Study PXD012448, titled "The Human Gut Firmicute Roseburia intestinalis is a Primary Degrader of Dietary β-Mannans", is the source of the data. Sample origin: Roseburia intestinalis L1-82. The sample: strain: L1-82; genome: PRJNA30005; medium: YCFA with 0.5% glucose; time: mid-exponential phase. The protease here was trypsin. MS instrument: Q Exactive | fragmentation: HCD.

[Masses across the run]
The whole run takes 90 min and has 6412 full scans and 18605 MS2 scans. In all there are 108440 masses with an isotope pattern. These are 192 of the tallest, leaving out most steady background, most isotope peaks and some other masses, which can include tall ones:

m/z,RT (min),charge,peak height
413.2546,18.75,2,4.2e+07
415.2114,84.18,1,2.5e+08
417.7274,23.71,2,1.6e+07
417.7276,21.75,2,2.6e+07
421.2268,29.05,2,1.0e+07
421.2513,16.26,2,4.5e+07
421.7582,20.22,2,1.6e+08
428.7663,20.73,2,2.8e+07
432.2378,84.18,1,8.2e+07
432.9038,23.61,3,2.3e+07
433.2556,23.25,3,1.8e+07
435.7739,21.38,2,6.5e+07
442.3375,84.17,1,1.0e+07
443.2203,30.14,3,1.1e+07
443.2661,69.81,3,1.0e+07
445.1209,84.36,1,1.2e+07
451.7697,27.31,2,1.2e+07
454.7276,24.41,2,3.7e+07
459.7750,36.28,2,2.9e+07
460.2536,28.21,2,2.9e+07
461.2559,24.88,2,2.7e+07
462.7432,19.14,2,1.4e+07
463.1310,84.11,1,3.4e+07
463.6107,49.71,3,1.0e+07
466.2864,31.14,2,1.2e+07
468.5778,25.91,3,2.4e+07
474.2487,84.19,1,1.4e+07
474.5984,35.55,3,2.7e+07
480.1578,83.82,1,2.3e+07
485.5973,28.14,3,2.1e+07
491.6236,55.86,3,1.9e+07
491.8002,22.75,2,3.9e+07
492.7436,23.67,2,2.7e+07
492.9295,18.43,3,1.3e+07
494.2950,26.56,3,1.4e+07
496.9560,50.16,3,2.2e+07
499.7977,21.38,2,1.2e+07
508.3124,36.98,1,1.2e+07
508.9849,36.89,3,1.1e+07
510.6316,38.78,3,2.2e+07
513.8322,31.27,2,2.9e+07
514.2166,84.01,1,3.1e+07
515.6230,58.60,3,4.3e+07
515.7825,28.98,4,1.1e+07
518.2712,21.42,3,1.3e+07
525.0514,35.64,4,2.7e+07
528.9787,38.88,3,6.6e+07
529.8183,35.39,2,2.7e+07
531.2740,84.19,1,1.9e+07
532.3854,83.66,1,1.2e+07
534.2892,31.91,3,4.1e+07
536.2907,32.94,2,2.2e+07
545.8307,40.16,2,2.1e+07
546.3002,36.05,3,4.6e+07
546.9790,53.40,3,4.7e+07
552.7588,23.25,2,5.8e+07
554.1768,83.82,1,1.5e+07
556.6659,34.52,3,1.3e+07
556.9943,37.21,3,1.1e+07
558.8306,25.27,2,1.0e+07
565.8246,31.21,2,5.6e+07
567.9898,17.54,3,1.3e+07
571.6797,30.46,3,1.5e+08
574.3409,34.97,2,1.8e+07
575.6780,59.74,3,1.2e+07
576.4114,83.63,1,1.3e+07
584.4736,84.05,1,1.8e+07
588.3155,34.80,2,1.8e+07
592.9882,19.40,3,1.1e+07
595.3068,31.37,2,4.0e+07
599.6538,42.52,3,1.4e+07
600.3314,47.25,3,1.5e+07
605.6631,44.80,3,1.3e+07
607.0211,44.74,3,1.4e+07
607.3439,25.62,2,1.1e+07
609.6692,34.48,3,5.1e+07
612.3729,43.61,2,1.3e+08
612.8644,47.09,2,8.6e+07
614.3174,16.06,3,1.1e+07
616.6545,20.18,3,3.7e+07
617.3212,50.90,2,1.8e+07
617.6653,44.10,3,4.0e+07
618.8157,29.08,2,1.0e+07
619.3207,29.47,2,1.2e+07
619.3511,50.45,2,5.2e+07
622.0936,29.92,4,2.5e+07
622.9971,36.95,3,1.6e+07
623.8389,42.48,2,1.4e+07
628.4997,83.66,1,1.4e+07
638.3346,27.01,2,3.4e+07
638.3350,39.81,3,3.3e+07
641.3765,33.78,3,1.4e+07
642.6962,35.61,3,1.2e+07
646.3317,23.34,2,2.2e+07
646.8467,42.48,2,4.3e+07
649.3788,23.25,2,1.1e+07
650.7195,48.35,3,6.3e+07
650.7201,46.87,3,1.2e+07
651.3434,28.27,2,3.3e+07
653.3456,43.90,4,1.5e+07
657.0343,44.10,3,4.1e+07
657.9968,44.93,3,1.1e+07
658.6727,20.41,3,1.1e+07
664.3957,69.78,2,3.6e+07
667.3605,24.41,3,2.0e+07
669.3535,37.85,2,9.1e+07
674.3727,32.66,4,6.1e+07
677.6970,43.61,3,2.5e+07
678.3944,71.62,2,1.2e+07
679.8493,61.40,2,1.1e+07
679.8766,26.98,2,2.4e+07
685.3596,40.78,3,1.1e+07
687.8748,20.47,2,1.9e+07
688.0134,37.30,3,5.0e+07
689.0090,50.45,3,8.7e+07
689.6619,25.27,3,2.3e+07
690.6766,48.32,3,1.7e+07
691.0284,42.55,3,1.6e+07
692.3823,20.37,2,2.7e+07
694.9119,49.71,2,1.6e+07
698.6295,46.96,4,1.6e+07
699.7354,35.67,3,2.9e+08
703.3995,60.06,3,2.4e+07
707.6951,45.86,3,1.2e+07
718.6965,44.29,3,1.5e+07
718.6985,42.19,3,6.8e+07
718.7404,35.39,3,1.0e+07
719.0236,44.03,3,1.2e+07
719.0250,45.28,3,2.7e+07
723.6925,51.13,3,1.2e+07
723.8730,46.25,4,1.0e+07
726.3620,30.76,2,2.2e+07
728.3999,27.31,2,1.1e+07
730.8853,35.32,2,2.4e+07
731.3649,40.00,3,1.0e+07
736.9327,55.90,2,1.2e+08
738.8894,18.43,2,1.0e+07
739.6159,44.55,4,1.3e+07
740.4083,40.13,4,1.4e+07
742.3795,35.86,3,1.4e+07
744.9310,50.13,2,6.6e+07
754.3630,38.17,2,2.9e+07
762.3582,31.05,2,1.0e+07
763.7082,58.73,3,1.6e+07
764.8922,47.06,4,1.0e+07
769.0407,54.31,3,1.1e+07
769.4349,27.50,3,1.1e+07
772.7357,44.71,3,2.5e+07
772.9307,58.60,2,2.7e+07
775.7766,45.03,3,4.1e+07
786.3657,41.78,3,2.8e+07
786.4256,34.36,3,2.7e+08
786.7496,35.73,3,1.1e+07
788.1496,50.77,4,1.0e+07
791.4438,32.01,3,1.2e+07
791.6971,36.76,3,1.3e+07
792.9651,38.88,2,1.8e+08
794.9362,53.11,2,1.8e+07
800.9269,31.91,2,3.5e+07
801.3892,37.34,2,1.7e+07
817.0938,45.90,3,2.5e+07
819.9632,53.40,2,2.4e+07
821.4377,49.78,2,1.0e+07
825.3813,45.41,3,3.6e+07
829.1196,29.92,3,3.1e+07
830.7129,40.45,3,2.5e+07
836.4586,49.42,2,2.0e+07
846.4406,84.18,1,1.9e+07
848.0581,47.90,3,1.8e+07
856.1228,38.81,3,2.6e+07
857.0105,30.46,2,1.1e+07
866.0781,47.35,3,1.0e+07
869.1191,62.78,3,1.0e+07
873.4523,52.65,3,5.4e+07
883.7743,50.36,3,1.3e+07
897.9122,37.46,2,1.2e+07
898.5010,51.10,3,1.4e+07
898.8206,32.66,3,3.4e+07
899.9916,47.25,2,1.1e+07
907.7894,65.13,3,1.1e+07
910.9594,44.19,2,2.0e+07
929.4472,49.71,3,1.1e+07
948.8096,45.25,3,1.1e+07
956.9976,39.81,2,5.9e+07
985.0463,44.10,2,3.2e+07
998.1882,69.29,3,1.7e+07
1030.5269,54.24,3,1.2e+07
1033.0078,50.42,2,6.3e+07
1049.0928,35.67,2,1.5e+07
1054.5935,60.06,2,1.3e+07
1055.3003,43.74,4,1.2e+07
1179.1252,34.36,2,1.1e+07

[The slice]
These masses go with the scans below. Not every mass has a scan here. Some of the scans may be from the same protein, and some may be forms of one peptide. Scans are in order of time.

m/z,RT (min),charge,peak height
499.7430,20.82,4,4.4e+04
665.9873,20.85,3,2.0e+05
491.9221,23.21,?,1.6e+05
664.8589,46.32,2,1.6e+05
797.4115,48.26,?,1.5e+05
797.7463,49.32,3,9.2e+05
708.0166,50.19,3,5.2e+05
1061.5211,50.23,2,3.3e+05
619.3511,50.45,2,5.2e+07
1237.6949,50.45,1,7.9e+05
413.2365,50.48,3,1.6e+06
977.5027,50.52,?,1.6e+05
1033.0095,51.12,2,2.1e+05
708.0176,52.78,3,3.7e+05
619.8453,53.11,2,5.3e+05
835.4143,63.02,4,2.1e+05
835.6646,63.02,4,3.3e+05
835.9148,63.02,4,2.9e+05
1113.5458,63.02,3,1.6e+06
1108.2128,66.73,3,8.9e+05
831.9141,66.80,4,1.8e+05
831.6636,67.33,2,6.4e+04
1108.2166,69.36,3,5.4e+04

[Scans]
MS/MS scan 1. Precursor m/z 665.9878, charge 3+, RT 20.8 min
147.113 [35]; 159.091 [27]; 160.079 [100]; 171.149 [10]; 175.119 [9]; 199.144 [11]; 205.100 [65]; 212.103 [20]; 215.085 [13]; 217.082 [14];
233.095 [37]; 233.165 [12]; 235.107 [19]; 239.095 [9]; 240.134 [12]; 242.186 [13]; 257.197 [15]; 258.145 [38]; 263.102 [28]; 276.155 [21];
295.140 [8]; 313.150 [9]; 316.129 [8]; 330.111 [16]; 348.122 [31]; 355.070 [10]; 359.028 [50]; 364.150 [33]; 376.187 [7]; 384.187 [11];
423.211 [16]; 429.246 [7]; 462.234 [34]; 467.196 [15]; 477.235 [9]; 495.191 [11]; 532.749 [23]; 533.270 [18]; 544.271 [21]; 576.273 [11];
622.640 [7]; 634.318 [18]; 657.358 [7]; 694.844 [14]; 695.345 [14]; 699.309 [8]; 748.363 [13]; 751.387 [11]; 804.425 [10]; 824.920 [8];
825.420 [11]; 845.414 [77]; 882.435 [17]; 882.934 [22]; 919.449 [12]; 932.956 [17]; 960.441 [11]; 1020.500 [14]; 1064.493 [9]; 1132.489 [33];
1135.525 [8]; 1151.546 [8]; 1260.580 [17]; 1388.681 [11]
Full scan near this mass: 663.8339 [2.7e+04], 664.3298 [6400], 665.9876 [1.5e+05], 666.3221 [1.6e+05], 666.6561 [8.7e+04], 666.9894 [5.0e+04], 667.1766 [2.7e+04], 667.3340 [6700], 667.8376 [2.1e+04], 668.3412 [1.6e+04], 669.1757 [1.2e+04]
Rank 1: MTDFIKKGDDPNTAWEK
Assignment confidence: 0.99
Could also be: none
Source protein: NIF system FeS cluster assembly NifU N-terminal domain-containing protein (RIL182_01791, C7GFG2)
Peak annotations: y7 at 845.414, a2 at 205.100, y2-18 at 258.145, b2 at 233.095, y1 at 147.113, y3 at 462.234, y10 at 1132.489, int(TDF) at 364.150, b3 at 348.122, int(DF) at 263.102, W immonium at 159.091, y15^2+ isotope at 882.934, y2 at 276.155, int(PN) at 212.103, int(DF-28) at 235.107, y4 at 533.270, y5 at 634.318, y11 at 1260.580, y15^2+ at 882.435, y16^2+ at 932.956, y7^2+ at 423.211, b3-18 at 330.111, int(KK) at 257.197, a4 at 467.196, int(TD) at 217.082, y12^2+ isotope at 695.345, y12^2+ at 694.844, y6 at 748.363, int(IK) at 242.186, b2-18 at 215.085, int(PNTA) at 384.187, y8 at 960.441, y14^2+ isotope at 825.420, y13^2+ at 751.387, b10^2+ at 576.273, y12 at 1388.681, b4 at 495.191, int(TDFI) at 477.235, int(PNT) at 313.150, int(PNTAWE) at 699.309, int(PNT-18) at 295.140, y14^2+ at 824.920, int(WE) at 316.129, b10 at 1151.546, int(DFI) at 376.187, int(KKGD) at 429.246

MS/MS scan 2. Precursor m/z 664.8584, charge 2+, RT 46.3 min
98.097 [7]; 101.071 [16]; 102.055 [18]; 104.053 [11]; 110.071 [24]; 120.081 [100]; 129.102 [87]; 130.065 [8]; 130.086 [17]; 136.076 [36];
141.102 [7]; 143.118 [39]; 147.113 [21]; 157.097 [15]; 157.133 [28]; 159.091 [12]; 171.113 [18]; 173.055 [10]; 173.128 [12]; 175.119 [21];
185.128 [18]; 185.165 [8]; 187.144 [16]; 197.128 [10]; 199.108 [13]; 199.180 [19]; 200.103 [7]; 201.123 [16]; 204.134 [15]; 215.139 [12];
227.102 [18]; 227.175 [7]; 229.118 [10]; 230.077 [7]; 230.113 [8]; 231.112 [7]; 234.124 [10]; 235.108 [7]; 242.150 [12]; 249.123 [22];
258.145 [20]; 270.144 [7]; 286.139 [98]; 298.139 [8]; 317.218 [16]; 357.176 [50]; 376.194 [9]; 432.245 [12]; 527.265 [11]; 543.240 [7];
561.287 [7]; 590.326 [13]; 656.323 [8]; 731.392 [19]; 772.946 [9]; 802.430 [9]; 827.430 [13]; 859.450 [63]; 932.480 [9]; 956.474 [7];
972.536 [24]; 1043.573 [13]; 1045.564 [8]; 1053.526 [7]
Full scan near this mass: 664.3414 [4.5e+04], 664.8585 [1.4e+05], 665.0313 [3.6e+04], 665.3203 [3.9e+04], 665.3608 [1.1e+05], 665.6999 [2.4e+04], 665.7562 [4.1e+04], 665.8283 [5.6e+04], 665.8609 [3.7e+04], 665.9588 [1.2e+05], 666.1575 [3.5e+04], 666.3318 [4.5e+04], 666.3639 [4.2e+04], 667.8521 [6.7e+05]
Rank 1: DGLAIGAGLEDLGK
Assignment confidence: 0.99
Could also be: none
Source protein: NIF system FeS cluster assembly NifU N-terminal domain-containing protein (RIL182_01791, C7GFG2)
Peak annotations: b3 at 286.139, y1-18 at 129.102, y9 at 859.450, b4 at 357.176, y10 at 972.536, y1 at 147.113, a3 at 258.145, y7 at 731.392, E immonium at 102.055, y1-17 at 130.086, y3 at 317.218, y2 at 204.134, y11 at 1043.573, int(GLA) at 242.150, y4 at 432.245, b2 at 173.055, y8 at 802.430, y5 at 561.287

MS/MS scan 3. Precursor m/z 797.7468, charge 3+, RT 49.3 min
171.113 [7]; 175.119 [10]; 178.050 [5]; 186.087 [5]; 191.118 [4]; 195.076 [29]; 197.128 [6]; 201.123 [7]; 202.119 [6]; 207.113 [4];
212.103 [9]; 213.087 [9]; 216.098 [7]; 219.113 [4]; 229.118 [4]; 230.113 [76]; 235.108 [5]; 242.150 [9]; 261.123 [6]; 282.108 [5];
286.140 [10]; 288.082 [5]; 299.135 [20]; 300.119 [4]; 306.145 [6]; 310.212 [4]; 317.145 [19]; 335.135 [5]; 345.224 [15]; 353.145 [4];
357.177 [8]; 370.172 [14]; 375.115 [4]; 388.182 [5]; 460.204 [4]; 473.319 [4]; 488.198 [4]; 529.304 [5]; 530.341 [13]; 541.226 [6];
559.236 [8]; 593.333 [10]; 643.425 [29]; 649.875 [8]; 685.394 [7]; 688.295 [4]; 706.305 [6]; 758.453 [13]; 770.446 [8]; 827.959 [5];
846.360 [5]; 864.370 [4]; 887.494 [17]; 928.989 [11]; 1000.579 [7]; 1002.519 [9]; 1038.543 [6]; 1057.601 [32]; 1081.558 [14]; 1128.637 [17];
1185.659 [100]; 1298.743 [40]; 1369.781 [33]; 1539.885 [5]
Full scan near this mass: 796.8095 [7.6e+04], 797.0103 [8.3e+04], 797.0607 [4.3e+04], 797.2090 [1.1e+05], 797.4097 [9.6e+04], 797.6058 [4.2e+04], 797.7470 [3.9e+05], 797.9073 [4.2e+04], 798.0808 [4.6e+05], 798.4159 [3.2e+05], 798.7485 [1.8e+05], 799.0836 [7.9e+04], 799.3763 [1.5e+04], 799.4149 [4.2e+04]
Rank 1: TQSAFSDDGLAIGAGLEDLGKGLR
Assignment confidence: 0.99
Could also be: none
Source protein: NIF system FeS cluster assembly NifU N-terminal domain-containing protein (RIL182_01791, C7GFG2)
Peak annotations: y12 at 1185.659, b2 at 230.113, y13 at 1298.743, y14 at 1369.781, y10 at 1057.601, y6 at 643.425, b3-18 at 299.135, b3 at 317.145, y8 at 887.494, y11 at 1128.637, y3 at 345.224, b4-18 at 370.172, y22^2+ at 1081.558, y5 at 530.341, y7 at 758.453, y19^2+ at 928.989, y1 at 175.119, y12^2+ at 593.333, int(DGL) at 286.140, y20^2+ at 1002.519, int(GLA) at 242.150, b2-18 at 212.103, b2-17 at 213.087, y13^2+ at 649.875, int(DGLA) at 357.177, y16^2+ at 770.446, int(GL) at 171.113, y14^2+ at 685.394, y9 at 1000.579, int(QS) at 216.098, int(DL-28) at 201.123, a2 at 202.119, int(SAF) at 306.145, int(GAG) at 186.087, y16 at 1539.885, int(DDG) at 288.082, y17^2+ at 827.959, b4 at 388.182, int(FS) at 235.108, y10^2+ at 529.304, int(DL) at 229.118, b3-17 at 300.119, int(AF) at 219.113, y4 at 473.319, int(AF-28) at 191.118, int(FS-28) at 207.113, int(SDDG) at 375.115

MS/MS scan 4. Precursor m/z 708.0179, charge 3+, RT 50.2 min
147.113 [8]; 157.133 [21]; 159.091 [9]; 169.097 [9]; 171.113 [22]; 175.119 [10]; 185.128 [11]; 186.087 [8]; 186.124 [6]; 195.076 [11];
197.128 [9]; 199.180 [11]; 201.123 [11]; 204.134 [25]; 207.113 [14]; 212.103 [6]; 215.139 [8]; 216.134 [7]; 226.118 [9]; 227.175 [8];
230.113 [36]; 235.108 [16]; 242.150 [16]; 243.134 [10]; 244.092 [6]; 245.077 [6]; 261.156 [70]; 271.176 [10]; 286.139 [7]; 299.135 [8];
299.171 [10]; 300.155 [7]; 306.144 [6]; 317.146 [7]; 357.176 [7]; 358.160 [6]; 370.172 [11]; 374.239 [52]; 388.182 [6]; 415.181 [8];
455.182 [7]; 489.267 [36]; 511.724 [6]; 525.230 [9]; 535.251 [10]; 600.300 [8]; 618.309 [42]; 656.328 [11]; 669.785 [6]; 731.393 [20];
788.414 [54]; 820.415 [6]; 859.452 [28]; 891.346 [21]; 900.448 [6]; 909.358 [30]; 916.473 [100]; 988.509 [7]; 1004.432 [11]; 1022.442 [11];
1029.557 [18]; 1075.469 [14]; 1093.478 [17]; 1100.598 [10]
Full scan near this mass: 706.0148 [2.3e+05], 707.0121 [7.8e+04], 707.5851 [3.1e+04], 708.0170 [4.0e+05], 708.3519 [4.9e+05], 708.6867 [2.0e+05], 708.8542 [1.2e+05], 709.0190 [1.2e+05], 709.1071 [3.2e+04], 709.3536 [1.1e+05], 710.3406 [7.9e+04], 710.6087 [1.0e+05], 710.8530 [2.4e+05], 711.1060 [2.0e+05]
Compared with scan 3, the neutral mass is about 269.19 Da lighter. Recurring here: that scan's b2, b3 and b4. Moved by the same mass: that scan's y4 to 204.134 (y1 here), y5 to 261.156 (y2 here), y6 to 374.239 (y3 here), y7 to 489.267 (y4 here), y8 to 618.309 (y5 here).
Rank 1: TQSAFSDDGLAIGAGLEDLGK[Carbamidomethyl]
Assignment confidence: 0.75
Could also be: none
Source protein: NIF system FeS cluster assembly NifU N-terminal domain-containing protein (RIL182_01791, C7GFG2), if the peptide is right
Peak annotations: y9 at 916.473, y2 at 261.156, y7 at 788.414, y3 at 374.239, y5 at 618.309, y4 at 489.267, b2 at 230.113, b9 at 909.358, y8 at 859.452, y1 at 204.134, int(GL) at 171.113, int(LA-28) at 157.133, b9-18 at 891.346, y6 at 731.393, y10 at 1029.557, b11 at 1093.478, int(GLA) at 242.150, int(FS) at 235.108, int(FS-28) at 207.113, b11-18 at 1075.469, int(LA) at 185.128, b4-18 at 370.172, b10 at 1022.442, b10-18 at 1004.432, b5 at 535.251, y11 at 1100.598, int(LE) at 243.134, int(IGAG) at 299.171, int(LE-28) at 215.139, y5-18 at 600.300, int(GLED) at 415.181, b3-18 at 299.135, int(GAG) at 186.087, int(DGL) at 286.139, int(GLE) at 300.155, b3 at 317.146, int(DGLA) at 357.176, int(SAF) at 306.144, int(ED) at 245.077, int(LED) at 358.160, b4 at 388.182, y1-18 at 186.124, b2-18 at 212.103

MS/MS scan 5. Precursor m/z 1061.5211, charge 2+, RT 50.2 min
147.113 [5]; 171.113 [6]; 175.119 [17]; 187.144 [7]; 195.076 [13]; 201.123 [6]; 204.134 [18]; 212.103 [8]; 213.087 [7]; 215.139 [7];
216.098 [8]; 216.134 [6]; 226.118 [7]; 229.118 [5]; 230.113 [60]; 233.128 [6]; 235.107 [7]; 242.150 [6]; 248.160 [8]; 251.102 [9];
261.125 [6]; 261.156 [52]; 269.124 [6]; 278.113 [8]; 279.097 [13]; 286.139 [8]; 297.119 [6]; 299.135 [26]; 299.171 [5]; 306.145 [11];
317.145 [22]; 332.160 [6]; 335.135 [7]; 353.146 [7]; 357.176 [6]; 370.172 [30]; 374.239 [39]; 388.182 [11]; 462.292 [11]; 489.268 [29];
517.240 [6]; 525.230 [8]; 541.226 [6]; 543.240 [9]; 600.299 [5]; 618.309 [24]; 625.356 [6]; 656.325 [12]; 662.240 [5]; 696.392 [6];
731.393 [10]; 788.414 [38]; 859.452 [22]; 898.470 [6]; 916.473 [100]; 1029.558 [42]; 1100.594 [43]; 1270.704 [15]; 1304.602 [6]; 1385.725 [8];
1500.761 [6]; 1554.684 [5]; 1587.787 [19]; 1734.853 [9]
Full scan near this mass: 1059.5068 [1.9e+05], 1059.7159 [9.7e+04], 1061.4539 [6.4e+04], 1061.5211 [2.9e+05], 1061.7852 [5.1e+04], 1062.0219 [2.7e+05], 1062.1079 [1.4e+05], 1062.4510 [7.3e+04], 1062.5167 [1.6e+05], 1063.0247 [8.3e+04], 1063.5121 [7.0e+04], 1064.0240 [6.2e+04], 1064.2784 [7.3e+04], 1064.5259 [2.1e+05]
Compared with scan 3, this peptide measures about 269.19 Da lighter. Shared peaks include that scan's b2, b3 and b4. Moved by the same mass: that scan's y4 to 204.134 (y1 here), y5 to 261.156 (y2 here), y6 to 374.239 (y3 here), y7 to 489.268 (y4 here), y8 to 618.309 (y5 here).
Rank 1: TQSAFSDDGLAIGAGLEDLGK[Carbamidomethyl]
Assignment confidence: 0.75
Could also be: none
Source protein: NIF system FeS cluster assembly NifU N-terminal domain-containing protein (RIL182_01791, C7GFG2), if the peptide is right
Peak annotations: y9 at 916.473, b2 at 230.113, y2 at 261.156, y11 at 1100.594, y10 at 1029.558, y3 at 374.239, y7 at 788.414, b4-18 at 370.172, y4 at 489.268, b3-18 at 299.135, y5 at 618.309, y8 at 859.452, b3 at 317.145, y16 at 1587.787, y1 at 204.134, y13 at 1270.704, b4 at 388.182, int(SAF) at 306.145, y6 at 731.393, y17 at 1734.853, int(DGL) at 286.139, b2-18 at 212.103, int(QS) at 216.098, y14 at 1385.725, int(FS) at 235.107, b2-17 at 213.087, b5-18 at 517.240, int(DGLA) at 357.176, int(DL-28) at 201.123, y15 at 1500.761, y9-18 at 898.470, int(GLA) at 242.150, int(GL) at 171.113, int(IGAG) at 299.171, y5-18 at 600.299, int(DL) at 229.118

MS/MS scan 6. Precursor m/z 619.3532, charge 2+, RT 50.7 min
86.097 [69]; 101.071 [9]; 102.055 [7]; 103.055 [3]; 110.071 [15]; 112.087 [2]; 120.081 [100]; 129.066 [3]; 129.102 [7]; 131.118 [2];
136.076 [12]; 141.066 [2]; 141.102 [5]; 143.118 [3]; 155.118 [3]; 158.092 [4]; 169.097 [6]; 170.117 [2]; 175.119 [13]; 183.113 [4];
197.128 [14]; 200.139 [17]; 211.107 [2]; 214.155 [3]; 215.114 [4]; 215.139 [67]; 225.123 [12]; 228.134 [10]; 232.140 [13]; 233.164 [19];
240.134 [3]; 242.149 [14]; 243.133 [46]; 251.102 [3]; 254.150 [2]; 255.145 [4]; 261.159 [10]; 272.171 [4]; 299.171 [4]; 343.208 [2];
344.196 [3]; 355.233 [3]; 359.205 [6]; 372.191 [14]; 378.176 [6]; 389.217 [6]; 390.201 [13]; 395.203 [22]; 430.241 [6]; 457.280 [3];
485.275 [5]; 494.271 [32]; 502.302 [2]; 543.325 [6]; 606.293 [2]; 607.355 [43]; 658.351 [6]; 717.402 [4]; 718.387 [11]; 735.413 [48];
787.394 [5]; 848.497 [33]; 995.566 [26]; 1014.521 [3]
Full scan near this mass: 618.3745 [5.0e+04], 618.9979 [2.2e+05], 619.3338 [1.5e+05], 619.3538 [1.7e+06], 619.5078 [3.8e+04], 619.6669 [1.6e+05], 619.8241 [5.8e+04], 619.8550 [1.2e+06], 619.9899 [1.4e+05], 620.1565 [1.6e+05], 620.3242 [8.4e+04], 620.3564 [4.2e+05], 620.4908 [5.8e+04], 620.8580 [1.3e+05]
Rank 1: ELFLQIVYGR
Assignment confidence: 0.99
Could also be: none
Source protein: NIF system FeS cluster assembly NifU N-terminal domain-containing protein (RIL182_01791, C7GFG2)
Peak annotations: F immonium at 120.081, L/I immonium at 86.097, a2 at 215.139, y6 at 735.413, b2 at 243.133, y5 at 607.355, y7 at 848.497, y4 at 494.271, y8 at 995.566, y3 at 395.203, int(LF-28) at 233.164, int(LQ) at 242.149, b3-18 at 372.191, y2 at 232.140, y1 at 175.119, b3 at 390.201, Y immonium at 136.076, b2-18 at 225.123, y6-17 at 718.387, int(LF) at 261.159, Q immonium at 101.071, a1 at 102.055, int(FLQ) at 389.217, y3-17 at 378.176, b4-18 at 485.275, y2-17 at 215.114, y1-17 at 158.092, int(LQ-28) at 214.155, int(LQI) at 355.233, R-17 immonium at 112.087, int(LFLQ) at 502.302

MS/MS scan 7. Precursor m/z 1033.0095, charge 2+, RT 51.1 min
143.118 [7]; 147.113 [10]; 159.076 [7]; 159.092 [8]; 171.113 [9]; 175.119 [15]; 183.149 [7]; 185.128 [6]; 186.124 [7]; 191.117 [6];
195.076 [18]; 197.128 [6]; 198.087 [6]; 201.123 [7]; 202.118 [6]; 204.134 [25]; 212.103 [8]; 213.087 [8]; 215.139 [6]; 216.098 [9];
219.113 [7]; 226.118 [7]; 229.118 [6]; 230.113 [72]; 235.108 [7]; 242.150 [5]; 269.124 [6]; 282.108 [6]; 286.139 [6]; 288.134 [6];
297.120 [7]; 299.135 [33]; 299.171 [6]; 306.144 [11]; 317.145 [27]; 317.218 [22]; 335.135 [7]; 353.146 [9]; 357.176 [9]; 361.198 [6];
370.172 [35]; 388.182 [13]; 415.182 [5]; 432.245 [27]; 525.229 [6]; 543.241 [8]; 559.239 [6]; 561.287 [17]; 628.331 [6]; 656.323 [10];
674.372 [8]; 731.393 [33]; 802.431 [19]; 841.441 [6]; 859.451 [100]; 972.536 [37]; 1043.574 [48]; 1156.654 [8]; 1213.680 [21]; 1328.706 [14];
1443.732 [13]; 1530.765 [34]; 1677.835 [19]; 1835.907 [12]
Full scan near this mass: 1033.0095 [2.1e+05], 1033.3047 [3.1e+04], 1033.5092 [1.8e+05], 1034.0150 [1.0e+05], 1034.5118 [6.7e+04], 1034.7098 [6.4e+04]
Relative to scan 3, the neutral mass is about 326.21 Da lighter. Shared peaks include scan 3's b2, b3 and b4. Moved by the same mass: scan 3's y6 to 317.218 (y3 here), y7 to 432.245 (y4 here), y8 to 561.287 (y5 here), y9 to 674.372 (y6 here), y10 to 731.393 (y7 here).
Rank 1: TQSAFSDDGLAIGAGLEDLGK
Assignment confidence: 0.99
Could also be: none
Source protein: NIF system FeS cluster assembly NifU N-terminal domain-containing protein (RIL182_01791, C7GFG2)
Peak annotations: y9 at 859.451, b2 at 230.113, y11 at 1043.574, y10 at 972.536, b4-18 at 370.172, y16 at 1530.765, y7 at 731.393, b3-18 at 299.135, b3 at 317.145, y4 at 432.245, y2 at 204.134, y3 at 317.218, y13 at 1213.680, y8 at 802.431, y17 at 1677.835, y5 at 561.287, y14 at 1328.706, y15 at 1443.732, b4 at 388.182, y19 at 1835.907, int(SAF) at 306.144, y1 at 147.113, int(GL) at 171.113, int(DGLA) at 357.176, int(QS) at 216.098, y12 at 1156.654, b2-18 at 212.103, b2-17 at 213.087, y6 at 674.372, int(DL-28) at 201.123, int(SA) at 159.076, int(FS) at 235.108, int(GL-28) at 143.118, y2-18 at 186.124, int(AF) at 219.113, int(AF-28) at 191.117, int(DL) at 229.118, int(LA) at 185.128, a2 at 202.118, int(IGAG) at 299.171, int(DGL) at 286.139, int(SAF-18) at 288.134, y9-18 at 841.441, int(QS-18) at 198.087, int(GLED) at 415.182, int(GLA) at 242.150

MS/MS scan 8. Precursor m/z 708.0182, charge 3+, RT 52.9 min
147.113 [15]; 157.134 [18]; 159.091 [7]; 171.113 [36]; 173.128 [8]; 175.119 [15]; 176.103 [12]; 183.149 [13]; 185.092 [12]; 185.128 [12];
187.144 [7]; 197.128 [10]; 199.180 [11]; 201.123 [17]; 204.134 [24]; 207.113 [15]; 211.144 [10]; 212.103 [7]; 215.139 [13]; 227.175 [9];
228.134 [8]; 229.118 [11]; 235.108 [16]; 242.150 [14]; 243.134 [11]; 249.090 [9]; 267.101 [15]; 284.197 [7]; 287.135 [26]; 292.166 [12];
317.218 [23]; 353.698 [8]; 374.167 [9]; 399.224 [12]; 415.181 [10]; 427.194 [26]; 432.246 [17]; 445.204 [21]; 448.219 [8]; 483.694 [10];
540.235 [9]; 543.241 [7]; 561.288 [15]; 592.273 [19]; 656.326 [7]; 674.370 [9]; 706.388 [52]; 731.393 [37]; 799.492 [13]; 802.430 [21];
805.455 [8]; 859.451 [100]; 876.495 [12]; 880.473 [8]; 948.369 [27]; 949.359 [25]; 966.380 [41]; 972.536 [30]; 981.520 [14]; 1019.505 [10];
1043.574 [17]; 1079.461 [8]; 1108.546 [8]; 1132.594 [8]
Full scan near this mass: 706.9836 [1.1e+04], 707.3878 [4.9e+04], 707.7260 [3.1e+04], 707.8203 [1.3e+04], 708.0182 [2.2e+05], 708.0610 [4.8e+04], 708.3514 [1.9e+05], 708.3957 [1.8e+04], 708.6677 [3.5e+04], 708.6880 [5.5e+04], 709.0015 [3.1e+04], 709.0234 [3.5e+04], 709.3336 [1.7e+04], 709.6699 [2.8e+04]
Compared with scan 7, the neutral mass is about 57.03 Da heavier. Recurring here: scan 7's y4, y5, y6, y7, y8, y9, y10 and y11. Moved by the same mass: scan 7's b2 to 287.135, b3 to 374.167, b4 to 445.204.
Rank 1: [Carbamidomethyl]-TQSAFSDDGLAIGAGLEDLGK
Assignment confidence: 0.70
Could also be: none
Source protein: NIF system FeS cluster assembly NifU N-terminal domain-containing protein (RIL182_01791, C7GFG2), if the peptide is right
Peak annotations: y9 at 859.451, b9 at 966.380, y7 at 731.393, int(GL) at 171.113, y10 at 972.536, b9-18 at 948.369, b4-18 at 427.194, b2 at 287.135, b9-17 at 949.359, y2 at 204.134, y3 at 317.218, b4 at 445.204, y8 at 802.430, b5 at 592.273, int(LA-28) at 157.134, int(DL-28) at 201.123, y4 at 432.246, y11 at 1043.574, int(FS) at 235.108, y1 at 147.113, int(FS-28) at 207.113, y5 at 561.288, int(GLA) at 242.150, int(LE-28) at 215.139, int(LA) at 185.128, int(LE) at 243.134, int(DL) at 229.118, int(GLED) at 415.181, b3 at 374.167, y6 at 674.370, b10 at 1079.461

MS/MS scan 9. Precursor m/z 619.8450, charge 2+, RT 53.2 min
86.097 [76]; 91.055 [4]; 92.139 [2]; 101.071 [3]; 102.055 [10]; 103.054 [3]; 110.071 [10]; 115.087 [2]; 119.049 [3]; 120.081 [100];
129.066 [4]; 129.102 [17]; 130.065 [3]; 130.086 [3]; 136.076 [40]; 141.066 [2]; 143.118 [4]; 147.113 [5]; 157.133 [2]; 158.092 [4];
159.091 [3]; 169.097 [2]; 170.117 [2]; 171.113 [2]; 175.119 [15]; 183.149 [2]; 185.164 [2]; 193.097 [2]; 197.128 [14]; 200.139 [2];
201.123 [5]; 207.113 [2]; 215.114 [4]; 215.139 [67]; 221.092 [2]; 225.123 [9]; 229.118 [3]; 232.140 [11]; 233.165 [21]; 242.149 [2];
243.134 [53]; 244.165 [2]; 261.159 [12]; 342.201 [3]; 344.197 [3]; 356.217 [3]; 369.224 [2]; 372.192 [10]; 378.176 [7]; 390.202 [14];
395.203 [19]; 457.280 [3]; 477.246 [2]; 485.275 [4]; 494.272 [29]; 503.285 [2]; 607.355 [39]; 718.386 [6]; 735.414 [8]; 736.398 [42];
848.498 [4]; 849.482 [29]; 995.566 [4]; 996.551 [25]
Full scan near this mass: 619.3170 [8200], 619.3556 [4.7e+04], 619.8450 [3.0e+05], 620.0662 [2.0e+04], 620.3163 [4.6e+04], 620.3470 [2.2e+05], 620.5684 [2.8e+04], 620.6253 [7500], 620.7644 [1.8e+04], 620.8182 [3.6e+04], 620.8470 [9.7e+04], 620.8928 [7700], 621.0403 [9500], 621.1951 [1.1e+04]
Compared with scan 6, this peptide measures about 0.98 Da heavier. Recurring here: scan 6's b2, b3, y1, y2, y3, y4 and y5. Moved by the same mass: scan 6's y6 to 736.398, y7 to 849.482, y8 to 996.551.
Rank 1: ELFLQ[Deamidated]IVYGR
Assignment confidence: 0.99
Could also be: none
Source protein: NIF system FeS cluster assembly NifU N-terminal domain-containing protein (RIL182_01791, C7GFG2)
Peak annotations: F immonium at 120.081, L/I immonium at 86.097, a2 at 215.139, b2 at 243.134, y6 at 736.398, Y immonium at 136.076, y5 at 607.355, y7 at 849.482, y4 at 494.272, y8 at 996.551, int(LF-28) at 233.165, y3 at 395.203, y1 at 175.119, b3 at 390.202, int(LF) at 261.159, y2 at 232.140, b3-18 at 372.192, a1 at 102.055, b2-18 at 225.123, y3-17 at 378.176, b4-18 at 485.275, y2-17 at 215.114, y1-17 at 158.092, int(LQ[Deamidated]I) at 356.217, int(Q[Deamidated]IV) at 342.201, int(YG) at 221.092, b4 at 503.285, int(YG-28) at 193.097, y4-17 at 477.246

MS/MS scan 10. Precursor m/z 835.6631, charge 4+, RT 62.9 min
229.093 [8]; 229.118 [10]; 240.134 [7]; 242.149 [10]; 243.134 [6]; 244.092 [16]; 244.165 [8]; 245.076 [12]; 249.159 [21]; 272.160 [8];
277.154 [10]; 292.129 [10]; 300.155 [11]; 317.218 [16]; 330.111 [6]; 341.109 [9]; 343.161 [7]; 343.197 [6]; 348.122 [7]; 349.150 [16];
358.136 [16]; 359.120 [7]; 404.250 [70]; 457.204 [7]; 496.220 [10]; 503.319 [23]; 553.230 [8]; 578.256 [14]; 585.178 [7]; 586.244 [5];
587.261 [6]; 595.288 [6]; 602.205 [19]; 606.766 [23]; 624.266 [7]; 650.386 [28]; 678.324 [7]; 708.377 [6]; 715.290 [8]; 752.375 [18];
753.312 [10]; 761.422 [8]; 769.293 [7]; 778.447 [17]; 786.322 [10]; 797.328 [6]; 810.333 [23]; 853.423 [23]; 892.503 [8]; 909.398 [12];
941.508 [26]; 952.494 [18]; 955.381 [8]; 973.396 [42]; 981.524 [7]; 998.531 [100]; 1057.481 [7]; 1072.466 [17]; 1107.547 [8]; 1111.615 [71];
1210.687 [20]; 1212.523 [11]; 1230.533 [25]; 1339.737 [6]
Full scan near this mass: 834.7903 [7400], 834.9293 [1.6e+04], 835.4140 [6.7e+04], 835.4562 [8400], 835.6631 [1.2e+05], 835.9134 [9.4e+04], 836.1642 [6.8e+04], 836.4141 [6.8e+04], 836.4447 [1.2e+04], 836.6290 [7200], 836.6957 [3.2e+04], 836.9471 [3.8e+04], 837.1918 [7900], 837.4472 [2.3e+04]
Rank 1: YLEM[Oxidation]AEGYVTGIALDENNEVIGYQFVSLGK as its M+1 isotope
Assignment confidence: 0.90
Could also be: none
Source protein: NIF system FeS cluster assembly NifU N-terminal domain-containing protein (RIL182_01791, C7GFG2)
Peak annotations: y9 at 998.531, y10 at 1111.615, y4 at 404.250, b8 at 973.396, y6 at 650.386, y8 at 941.508, b11 at 1230.533, b7 at 810.333, y5 at 503.319, a2 at 249.159, y11 at 1210.687, b9 at 1072.466, y7 at 778.447, int(EN) at 244.092, y3 at 317.218, int(ENN) at 358.136, int(GYQ) at 349.150, int(DE) at 245.076, b8-64 at 909.398, int(ALD) at 300.155, b11-18 at 1212.523, int(LD) at 229.118, b6 at 753.312, int(YQ) at 292.129, int(GIA) at 242.149, int(GYQF) at 496.220, b2 at 277.154, int(DEN-18) at 341.109, b4 at 553.230, int(NN) at 229.093, b8-18 at 955.381, int(TGI) at 272.160, y7-17 at 761.422, b5 at 624.266, int(NEV) at 343.161, int(DEN) at 359.120, int(EM[Oxidation]A) at 348.122, int(NNEV) at 457.204, int(LE) at 243.134, int(EM[Oxidation]A-18) at 330.111, int(TGIA) at 343.197

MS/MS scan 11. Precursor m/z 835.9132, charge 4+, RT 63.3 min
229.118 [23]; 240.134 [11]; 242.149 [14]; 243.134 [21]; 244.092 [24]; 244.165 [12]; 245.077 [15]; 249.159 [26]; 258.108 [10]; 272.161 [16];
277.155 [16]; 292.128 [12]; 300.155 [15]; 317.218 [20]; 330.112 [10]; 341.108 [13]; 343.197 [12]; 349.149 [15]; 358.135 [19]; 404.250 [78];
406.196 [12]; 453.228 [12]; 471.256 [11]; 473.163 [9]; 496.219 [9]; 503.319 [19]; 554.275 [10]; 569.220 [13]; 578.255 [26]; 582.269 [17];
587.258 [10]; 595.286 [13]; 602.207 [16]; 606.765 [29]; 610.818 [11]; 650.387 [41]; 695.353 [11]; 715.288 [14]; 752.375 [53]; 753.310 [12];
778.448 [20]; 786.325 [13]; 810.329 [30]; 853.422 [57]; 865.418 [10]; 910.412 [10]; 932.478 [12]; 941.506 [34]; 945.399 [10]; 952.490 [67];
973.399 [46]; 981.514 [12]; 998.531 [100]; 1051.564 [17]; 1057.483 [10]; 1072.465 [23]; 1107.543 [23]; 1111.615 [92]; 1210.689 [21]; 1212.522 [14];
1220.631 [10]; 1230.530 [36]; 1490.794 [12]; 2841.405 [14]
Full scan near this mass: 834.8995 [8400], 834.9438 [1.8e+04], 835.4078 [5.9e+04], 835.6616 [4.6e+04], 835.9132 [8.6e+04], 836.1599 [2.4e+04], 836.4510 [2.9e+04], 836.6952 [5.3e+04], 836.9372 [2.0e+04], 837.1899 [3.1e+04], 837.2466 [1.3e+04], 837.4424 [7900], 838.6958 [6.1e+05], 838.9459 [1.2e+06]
Rank 1: YLEM[Oxidation]AEGYVTGIALDENNEVIGYQFVSLGK as its M+2 isotope
Assignment confidence: 0.90
Could also be: YLEM[Oxidation]AEGYVTGIALDEN[Deamidated]NEVIGYQFVSLGK as its M+1 isotope (confidence 0.05)
Source protein: NIF system FeS cluster assembly NifU N-terminal domain-containing protein (RIL182_01791, C7GFG2)
Peak annotations (top candidate): y9 at 998.531, y10 at 1111.615, y4 at 404.250, b8 at 973.399, y6 at 650.387, b11 at 1230.530, y8 at 941.506, b7 at 810.329, a2 at 249.159, int(EN) at 244.092, b9 at 1072.465, int(LD) at 229.118, y11 at 1210.689, int(LE) at 243.134, y3 at 317.218, y7 at 778.448, y5 at 503.319, int(ENN) at 358.135, b2 at 277.155, int(TGI) at 272.161, int(GYQ) at 349.149, int(DE) at 245.077, int(ALD) at 300.155, int(GIA) at 242.149, b11-18 at 1212.522, int(YQ) at 292.128, y9-17 at 981.514, int(TGIA) at 343.197, b3 at 406.196, b6 at 753.310, y8^2+ at 471.256, int(AEG) at 258.108, a8 at 945.399, int(GYQF) at 496.219, int(DENN) at 473.163

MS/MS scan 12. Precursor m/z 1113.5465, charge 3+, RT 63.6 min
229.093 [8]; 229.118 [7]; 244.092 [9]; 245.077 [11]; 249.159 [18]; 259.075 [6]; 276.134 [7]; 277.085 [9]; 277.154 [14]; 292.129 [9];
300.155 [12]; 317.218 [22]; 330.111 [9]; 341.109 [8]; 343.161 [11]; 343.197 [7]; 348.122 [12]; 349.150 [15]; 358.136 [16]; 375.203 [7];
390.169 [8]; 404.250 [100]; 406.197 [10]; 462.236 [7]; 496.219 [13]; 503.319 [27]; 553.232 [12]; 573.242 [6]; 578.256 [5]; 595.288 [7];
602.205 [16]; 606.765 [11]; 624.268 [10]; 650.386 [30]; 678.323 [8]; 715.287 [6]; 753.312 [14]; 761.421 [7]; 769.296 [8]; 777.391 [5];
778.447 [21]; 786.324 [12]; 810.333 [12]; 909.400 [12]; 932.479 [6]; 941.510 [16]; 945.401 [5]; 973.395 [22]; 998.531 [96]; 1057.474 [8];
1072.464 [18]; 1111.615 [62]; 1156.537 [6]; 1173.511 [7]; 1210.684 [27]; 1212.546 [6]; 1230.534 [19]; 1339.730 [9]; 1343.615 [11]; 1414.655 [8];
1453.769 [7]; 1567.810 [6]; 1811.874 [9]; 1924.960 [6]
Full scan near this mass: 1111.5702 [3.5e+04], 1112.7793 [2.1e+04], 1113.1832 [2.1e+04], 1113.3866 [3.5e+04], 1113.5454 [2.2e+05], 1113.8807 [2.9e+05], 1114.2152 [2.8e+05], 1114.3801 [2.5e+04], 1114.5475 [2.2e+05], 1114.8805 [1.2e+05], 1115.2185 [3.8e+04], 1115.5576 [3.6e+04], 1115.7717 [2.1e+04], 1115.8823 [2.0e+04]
Rank 1: YLEM[Oxidation]AEGYVTGIALDENNEVIGYQFVSLGK
Assignment confidence: 0.99
Could also be: none
Source protein: NIF system FeS cluster assembly NifU N-terminal domain-containing protein (RIL182_01791, C7GFG2)
Peak annotations: y4 at 404.250, y9 at 998.531, y10 at 1111.615, y6 at 650.386, y5 at 503.319, y11 at 1210.684, y3 at 317.218, b8 at 973.395, y7 at 778.447, b11 at 1230.534, a2 at 249.159, b9 at 1072.464, int(ENN) at 358.136, y8 at 941.510, int(GYQ) at 349.150, b6 at 753.312, b2 at 277.154, int(GYQF) at 496.219, int(EM[Oxidation]A) at 348.122, int(ALD) at 300.155, b7 at 810.333, b4 at 553.232, b8-64 at 909.400, b12 at 1343.615, int(DE) at 245.077, int(NEV) at 343.161, b3 at 406.197, b5 at 624.268, int(EN) at 244.092, y12 at 1339.730, y16 at 1811.874, int(EM[Oxidation]A-18) at 330.111, int(YQ) at 292.129, int(EM[Oxidation]) at 277.085, int(LEM[Oxidation]) at 390.169, int(NN) at 229.093, b13 at 1414.655, y7-17 at 761.421, int(LD) at 229.118, b10 at 1173.511, int(QF) at 276.134, y13 at 1453.769, int(IGYQ) at 462.236, int(TGIA) at 343.197, int(QFV) at 375.203, y14 at 1567.810, int(EM[Oxidation]-18) at 259.075, y17 at 1924.960, a8 at 945.401

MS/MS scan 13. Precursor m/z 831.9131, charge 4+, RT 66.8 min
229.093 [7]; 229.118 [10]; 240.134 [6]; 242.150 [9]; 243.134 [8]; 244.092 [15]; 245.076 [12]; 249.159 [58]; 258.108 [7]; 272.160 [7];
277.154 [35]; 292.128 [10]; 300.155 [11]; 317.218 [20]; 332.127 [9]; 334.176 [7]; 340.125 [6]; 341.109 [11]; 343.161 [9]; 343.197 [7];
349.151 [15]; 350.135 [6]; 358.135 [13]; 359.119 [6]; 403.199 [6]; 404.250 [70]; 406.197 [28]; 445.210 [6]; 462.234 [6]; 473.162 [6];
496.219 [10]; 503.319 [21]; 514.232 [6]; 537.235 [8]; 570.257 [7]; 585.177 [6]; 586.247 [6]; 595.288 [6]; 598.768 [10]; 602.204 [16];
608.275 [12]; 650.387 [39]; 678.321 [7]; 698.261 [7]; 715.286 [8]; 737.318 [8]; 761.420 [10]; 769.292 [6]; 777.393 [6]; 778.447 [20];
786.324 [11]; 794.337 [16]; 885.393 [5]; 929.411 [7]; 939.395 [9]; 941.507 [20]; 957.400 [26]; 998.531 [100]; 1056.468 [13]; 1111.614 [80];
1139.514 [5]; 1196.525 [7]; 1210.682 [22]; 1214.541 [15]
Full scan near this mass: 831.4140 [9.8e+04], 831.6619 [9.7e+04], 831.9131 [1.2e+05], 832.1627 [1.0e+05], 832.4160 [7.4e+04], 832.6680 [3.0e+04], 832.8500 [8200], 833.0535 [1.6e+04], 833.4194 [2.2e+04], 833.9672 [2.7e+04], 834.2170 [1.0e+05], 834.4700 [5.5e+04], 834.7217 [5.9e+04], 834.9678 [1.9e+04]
Rank 1: YLEMAEGYVTGIALDENNEVIGYQFVSLGK as its M+2 isotope
Assignment confidence: 0.80
Could also be: YLEMAEGYVTGIALDEN[Deamidated]NEVIGYQFVSLGK as its M+1 isotope (confidence 0.10); YLEMAEGYVTGIALDENN[Deamidated]EVIGYQFVSLGK as its M+1 isotope (confidence 0.05)
Source protein: NIF system FeS cluster assembly NifU N-terminal domain-containing protein (RIL182_01791, C7GFG2)
Peak annotations (top candidate): y9 at 998.531, y10 at 1111.614, y4 at 404.250, a2 at 249.159, y6 at 650.387, b2 at 277.154, b3 at 406.197, b8 at 957.400, y11 at 1210.682, y5 at 503.319, y3 at 317.218, y8 at 941.507, y7 at 778.447, b7 at 794.337, int(GYQ) at 349.151, b11 at 1214.541, int(EN) at 244.092, b9 at 1056.468, int(ENN) at 358.135, b5 at 608.275, int(DE) at 245.076, int(DEN-18) at 341.109, int(ALD) at 300.155, y7-17 at 761.420, int(YQ) at 292.128, int(LD) at 229.118, int(GYQF) at 496.219, int(NEV) at 343.161, int(GIA) at 242.150, b8-18 at 939.395, int(EMA) at 332.127, int(LE) at 243.134, b6 at 737.318, b4 at 537.235, int(IGY) at 334.176, b11-18 at 1196.525, int(NN) at 229.093, int(TGI) at 272.160, int(AEG) at 258.108, a8 at 929.411, int(TGIA) at 343.197, int(IGYQ) at 462.234, int(ENN-18) at 340.125, int(LEMA) at 445.210, int(DENN) at 473.162, int(EGY) at 350.135, int(DEN) at 359.119, b10-18 at 1139.514

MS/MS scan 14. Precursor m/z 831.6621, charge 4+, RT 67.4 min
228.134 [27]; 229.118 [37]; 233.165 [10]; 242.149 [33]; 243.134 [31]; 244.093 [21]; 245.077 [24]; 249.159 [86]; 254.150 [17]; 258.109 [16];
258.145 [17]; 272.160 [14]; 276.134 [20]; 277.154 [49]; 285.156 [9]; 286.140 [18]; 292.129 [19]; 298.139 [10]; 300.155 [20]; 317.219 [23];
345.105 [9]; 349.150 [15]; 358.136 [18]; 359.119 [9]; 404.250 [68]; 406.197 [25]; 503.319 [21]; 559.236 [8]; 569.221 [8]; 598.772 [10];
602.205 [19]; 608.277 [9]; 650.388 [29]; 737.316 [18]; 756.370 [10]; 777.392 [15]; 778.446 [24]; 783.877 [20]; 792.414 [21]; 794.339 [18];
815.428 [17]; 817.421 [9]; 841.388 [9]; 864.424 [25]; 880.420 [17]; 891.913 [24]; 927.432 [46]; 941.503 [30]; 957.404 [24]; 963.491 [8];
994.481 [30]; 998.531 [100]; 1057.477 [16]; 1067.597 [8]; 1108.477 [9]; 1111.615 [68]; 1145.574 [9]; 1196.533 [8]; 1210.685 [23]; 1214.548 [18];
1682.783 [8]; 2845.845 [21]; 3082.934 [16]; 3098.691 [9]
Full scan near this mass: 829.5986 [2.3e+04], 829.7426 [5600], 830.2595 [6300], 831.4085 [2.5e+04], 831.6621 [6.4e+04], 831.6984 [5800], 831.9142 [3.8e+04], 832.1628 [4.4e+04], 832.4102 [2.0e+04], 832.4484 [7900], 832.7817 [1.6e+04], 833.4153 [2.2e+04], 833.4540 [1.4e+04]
Rank 1: YLEMAEGYVTGIALDEN[Deamidated]NEVIGYQFVSLGK
Assignment confidence: 0.35
Could also be: YLEMAEGYVTGIALDENNEVIGYQFVSLGK as its M+1 isotope (confidence 0.30); YLEMAEGYVTGIALDENN[Deamidated]EVIGYQFVSLGK (confidence 0.20)
Source protein: NIF system FeS cluster assembly NifU N-terminal domain-containing protein (RIL182_01791, C7GFG2)
Peak annotations (top candidate): y9 at 998.531, a2 at 249.159, y10 at 1111.615, y4 at 404.250, b2 at 277.154, int(LD) at 229.118, int(GIA) at 242.149, int(LE) at 243.134, y8 at 941.503, y6 at 650.388, b3 at 406.197, y7 at 778.446, b8 at 957.404, int(DE) at 245.077, y11 at 1210.685, y3 at 317.219, y5 at 503.319, int(NE) at 244.093, int(ALD) at 300.155, int(QF) at 276.134, int(YQ) at 292.129, b7 at 794.339, b6 at 737.316, b11 at 1214.548, int(TGI-18) at 254.150, int(VTG) at 258.145, int(AEG) at 258.109, int(GYQ) at 349.150, int(TGI) at 272.160, int(EN[Deamidated]N) at 359.119, b5 at 608.277, b11-18 at 1196.533

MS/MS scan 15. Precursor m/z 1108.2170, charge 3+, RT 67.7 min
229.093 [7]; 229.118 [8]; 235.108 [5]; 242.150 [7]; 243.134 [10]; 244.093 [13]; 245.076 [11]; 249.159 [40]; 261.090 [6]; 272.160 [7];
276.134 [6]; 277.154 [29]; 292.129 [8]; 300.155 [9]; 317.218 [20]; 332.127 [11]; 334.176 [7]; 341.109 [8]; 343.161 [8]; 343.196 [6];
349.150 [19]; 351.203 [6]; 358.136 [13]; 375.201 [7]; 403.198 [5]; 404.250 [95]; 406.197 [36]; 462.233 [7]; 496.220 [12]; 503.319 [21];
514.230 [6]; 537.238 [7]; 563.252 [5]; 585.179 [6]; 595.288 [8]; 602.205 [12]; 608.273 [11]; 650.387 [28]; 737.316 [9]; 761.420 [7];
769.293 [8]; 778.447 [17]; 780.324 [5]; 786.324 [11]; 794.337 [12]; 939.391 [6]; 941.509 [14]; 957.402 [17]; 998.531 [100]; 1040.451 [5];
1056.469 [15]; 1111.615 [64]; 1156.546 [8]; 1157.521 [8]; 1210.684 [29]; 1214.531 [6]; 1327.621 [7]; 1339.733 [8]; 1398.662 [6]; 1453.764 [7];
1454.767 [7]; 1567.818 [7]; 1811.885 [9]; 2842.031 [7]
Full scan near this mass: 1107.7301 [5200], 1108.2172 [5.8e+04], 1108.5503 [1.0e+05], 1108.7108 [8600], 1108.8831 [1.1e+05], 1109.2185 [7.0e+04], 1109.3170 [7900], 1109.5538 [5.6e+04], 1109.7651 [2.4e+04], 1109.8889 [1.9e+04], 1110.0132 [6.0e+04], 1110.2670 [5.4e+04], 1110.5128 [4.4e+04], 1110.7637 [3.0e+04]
Against scan 12, this peptide measures about 15.99 Da lighter. Recurring here: that scan's y8, y9, y10, y11, y12, y13, y14 and y16. Moved by the same mass: scan 12's b4 to 537.238, b5 to 608.273, b6 to 737.316, b7 to 794.337, b8 to 957.402.
Rank 1: YLEMAEGYVTGIALDENNEVIGYQFVSLGK
Assignment confidence: 0.99
Could also be: none
Source protein: NIF system FeS cluster assembly NifU N-terminal domain-containing protein (RIL182_01791, C7GFG2)
Peak annotations: y9 at 998.531, y4 at 404.250, y10 at 1111.615, a2 at 249.159, b3 at 406.197, y11 at 1210.684, b2 at 277.154, y6 at 650.387, y5 at 503.319, y3 at 317.218, int(GYQ) at 349.150, y7 at 778.447, b8 at 957.402, b9 at 1056.469, y8 at 941.509, int(ENN) at 358.136, int(EN) at 244.093, int(GYQF) at 496.220, b7 at 794.337, b5 at 608.273, int(EMA) at 332.127, int(DE) at 245.076, int(LE) at 243.134, b6 at 737.316, int(ALD) at 300.155, y16 at 1811.885, y12 at 1339.733, b10 at 1157.521, int(LD) at 229.118, int(NEV) at 343.161, int(YQ) at 292.129, int(IGYQ) at 462.233, int(NN) at 229.093, int(QFV) at 375.201, b4 at 537.238, b12 at 1327.621, y13 isotope at 1454.767, y7-17 at 761.420, int(IGY) at 334.176, y13 at 1453.764, int(TGI) at 272.160, y14 at 1567.818, int(GIA) at 242.150, b11 at 1214.531, int(TGIA) at 343.196, b8-18 at 939.391, int(QF) at 276.134, b13 at 1398.662, int(EM) at 261.090

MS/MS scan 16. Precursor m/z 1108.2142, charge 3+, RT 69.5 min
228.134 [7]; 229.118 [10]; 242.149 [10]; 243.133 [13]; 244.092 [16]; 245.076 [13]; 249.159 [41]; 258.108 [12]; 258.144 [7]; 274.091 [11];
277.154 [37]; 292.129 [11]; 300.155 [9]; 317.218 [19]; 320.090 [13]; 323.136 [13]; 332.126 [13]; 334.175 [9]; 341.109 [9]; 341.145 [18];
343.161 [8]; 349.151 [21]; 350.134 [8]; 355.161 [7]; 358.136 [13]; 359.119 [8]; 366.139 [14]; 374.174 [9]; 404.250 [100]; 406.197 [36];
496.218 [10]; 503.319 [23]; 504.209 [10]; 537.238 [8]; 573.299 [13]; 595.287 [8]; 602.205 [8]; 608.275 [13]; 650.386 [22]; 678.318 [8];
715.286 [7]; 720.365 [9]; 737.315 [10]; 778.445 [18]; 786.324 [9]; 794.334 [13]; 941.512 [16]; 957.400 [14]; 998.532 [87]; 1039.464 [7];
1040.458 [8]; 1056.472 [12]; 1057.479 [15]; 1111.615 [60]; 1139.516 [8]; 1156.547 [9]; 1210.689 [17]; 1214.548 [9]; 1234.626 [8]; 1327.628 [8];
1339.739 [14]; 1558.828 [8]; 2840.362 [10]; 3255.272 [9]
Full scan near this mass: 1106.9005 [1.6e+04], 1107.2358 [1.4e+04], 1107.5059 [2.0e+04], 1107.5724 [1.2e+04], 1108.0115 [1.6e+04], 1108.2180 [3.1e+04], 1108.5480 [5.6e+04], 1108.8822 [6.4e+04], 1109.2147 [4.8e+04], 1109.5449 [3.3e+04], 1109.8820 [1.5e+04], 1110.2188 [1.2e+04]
Same precursor as scan 15, but 2 min later. Recurring here: that scan's y5, y6, y7, y8, y9, y10, y11 and y12.
Rank 1: YLEMAEGYVTGIALDENNEVIGYQFVSLGK
Assignment confidence: 0.99
Could also be: none
Source protein: NIF system FeS cluster assembly NifU N-terminal domain-containing protein (RIL182_01791, C7GFG2)
Peak annotations: y4 at 404.250, y9 at 998.532, y10 at 1111.615, a2 at 249.159, b2 at 277.154, b3 at 406.197, y5 at 503.319, y6 at 650.386, int(GYQ) at 349.151, y3 at 317.218, y7 at 778.445, y11 at 1210.689, y8 at 941.512, int(EN) at 244.092, b9 isotope at 1057.479, y12 at 1339.739, b8 at 957.400, int(ENN) at 358.136, int(LE) at 243.133, int(EMA) at 332.126, int(DE) at 245.076, b5 at 608.275, b7 at 794.334, int(AEG) at 258.108, b9 at 1056.472, int(YQ) at 292.129, int(GIA) at 242.149, int(LD) at 229.118, int(GYQF) at 496.218, b6 at 737.315, int(ALD) at 300.155, int(DEN-18) at 341.109, b11 at 1214.548, int(LEM) at 374.174, int(IGY) at 334.175, b10-18 at 1139.516, int(NEV) at 343.161, int(DEN) at 359.119, int(EGY) at 350.134, b12 at 1327.628, b4 at 537.238, int(VTG) at 258.144

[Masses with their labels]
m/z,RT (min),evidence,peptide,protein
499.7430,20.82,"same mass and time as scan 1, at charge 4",MTDFIKKGDDPNTAWEK,NIF system FeS cluster assembly NifU N-terminal domain-containing protein (C7GFG2)
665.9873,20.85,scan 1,MTDFIKKGDDPNTAWEK,NIF system FeS cluster assembly NifU N-terminal domain-containing protein (C7GFG2)
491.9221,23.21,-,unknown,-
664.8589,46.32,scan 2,DGLAIGAGLEDLGK,NIF system FeS cluster assembly NifU N-terminal domain-containing protein (C7GFG2)
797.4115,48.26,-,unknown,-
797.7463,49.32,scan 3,TQSAFSDDGLAIGAGLEDLGKGLR,NIF system FeS cluster assembly NifU N-terminal domain-containing protein (C7GFG2)
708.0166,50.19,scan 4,TQSAFSDDGLAIGAGLEDLGK[Carbamidomethyl] (uncertain),"NIF system FeS cluster assembly NifU N-terminal domain-containing protein (C7GFG2), if the peptide is right"
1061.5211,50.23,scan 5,TQSAFSDDGLAIGAGLEDLGK[Carbamidomethyl] (uncertain),"NIF system FeS cluster assembly NifU N-terminal domain-containing protein (C7GFG2), if the peptide is right"
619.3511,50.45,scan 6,ELFLQIVYGR,NIF system FeS cluster assembly NifU N-terminal domain-containing protein (C7GFG2)
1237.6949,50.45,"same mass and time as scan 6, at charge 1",ELFLQIVYGR,NIF system FeS cluster assembly NifU N-terminal domain-containing protein (C7GFG2)
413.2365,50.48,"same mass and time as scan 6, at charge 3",ELFLQIVYGR,NIF system FeS cluster assembly NifU N-terminal domain-containing protein (C7GFG2)
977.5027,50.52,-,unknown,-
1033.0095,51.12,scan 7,TQSAFSDDGLAIGAGLEDLGK,NIF system FeS cluster assembly NifU N-terminal domain-containing protein (C7GFG2)
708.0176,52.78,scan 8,[Carbamidomethyl]-TQSAFSDDGLAIGAGLEDLGK (uncertain),"NIF system FeS cluster assembly NifU N-terminal domain-containing protein (C7GFG2), if the peptide is right"
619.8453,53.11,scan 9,ELFLQ[Deamidated]IVYGR,NIF system FeS cluster assembly NifU N-terminal domain-containing protein (C7GFG2)
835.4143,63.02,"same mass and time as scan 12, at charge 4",YLEM[Oxidation]AEGYVTGIALDENNEVIGYQFVSLGK,NIF system FeS cluster assembly NifU N-terminal domain-containing protein (C7GFG2)
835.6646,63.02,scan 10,YLEM[Oxidation]AEGYVTGIALDENNEVIGYQFVSLGK as its M+1 isotope,NIF system FeS cluster assembly NifU N-terminal domain-containing protein (C7GFG2)
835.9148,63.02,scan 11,YLEM[Oxidation]AEGYVTGIALDENNEVIGYQFVSLGK as its M+2 isotope,NIF system FeS cluster assembly NifU N-terminal domain-containing protein (C7GFG2)
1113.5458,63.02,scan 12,YLEM[Oxidation]AEGYVTGIALDENNEVIGYQFVSLGK,NIF system FeS cluster assembly NifU N-terminal domain-containing protein (C7GFG2)
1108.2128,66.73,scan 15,YLEMAEGYVTGIALDENNEVIGYQFVSLGK,NIF system FeS cluster assembly NifU N-terminal domain-containing protein (C7GFG2)
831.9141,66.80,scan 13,YLEMAEGYVTGIALDENNEVIGYQFVSLGK as its M+2 isotope (uncertain),NIF system FeS cluster assembly NifU N-terminal domain-containing protein (C7GFG2)
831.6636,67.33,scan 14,YLEMAEGYVTGIALDEN[Deamidated]NEVIGYQFVSLGK (uncertain),NIF system FeS cluster assembly NifU N-terminal domain-containing protein (C7GFG2)
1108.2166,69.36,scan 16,YLEMAEGYVTGIALDENNEVIGYQFVSLGK,NIF system FeS cluster assembly NifU N-terminal domain-containing protein (C7GFG2)

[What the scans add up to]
- Scans 1, 2, 3, 6, 7, 9, 10, 11, 12, 13, 14, 15 and 16: 6 peptides of NIF system FeS cluster assembly NifU N-terminal domain-containing protein (RIL182_01791, C7GFG2). These scans cover residues 115-148 and 164-210 of its 230 residues. Scans 4, 5 and 8 may belong here too.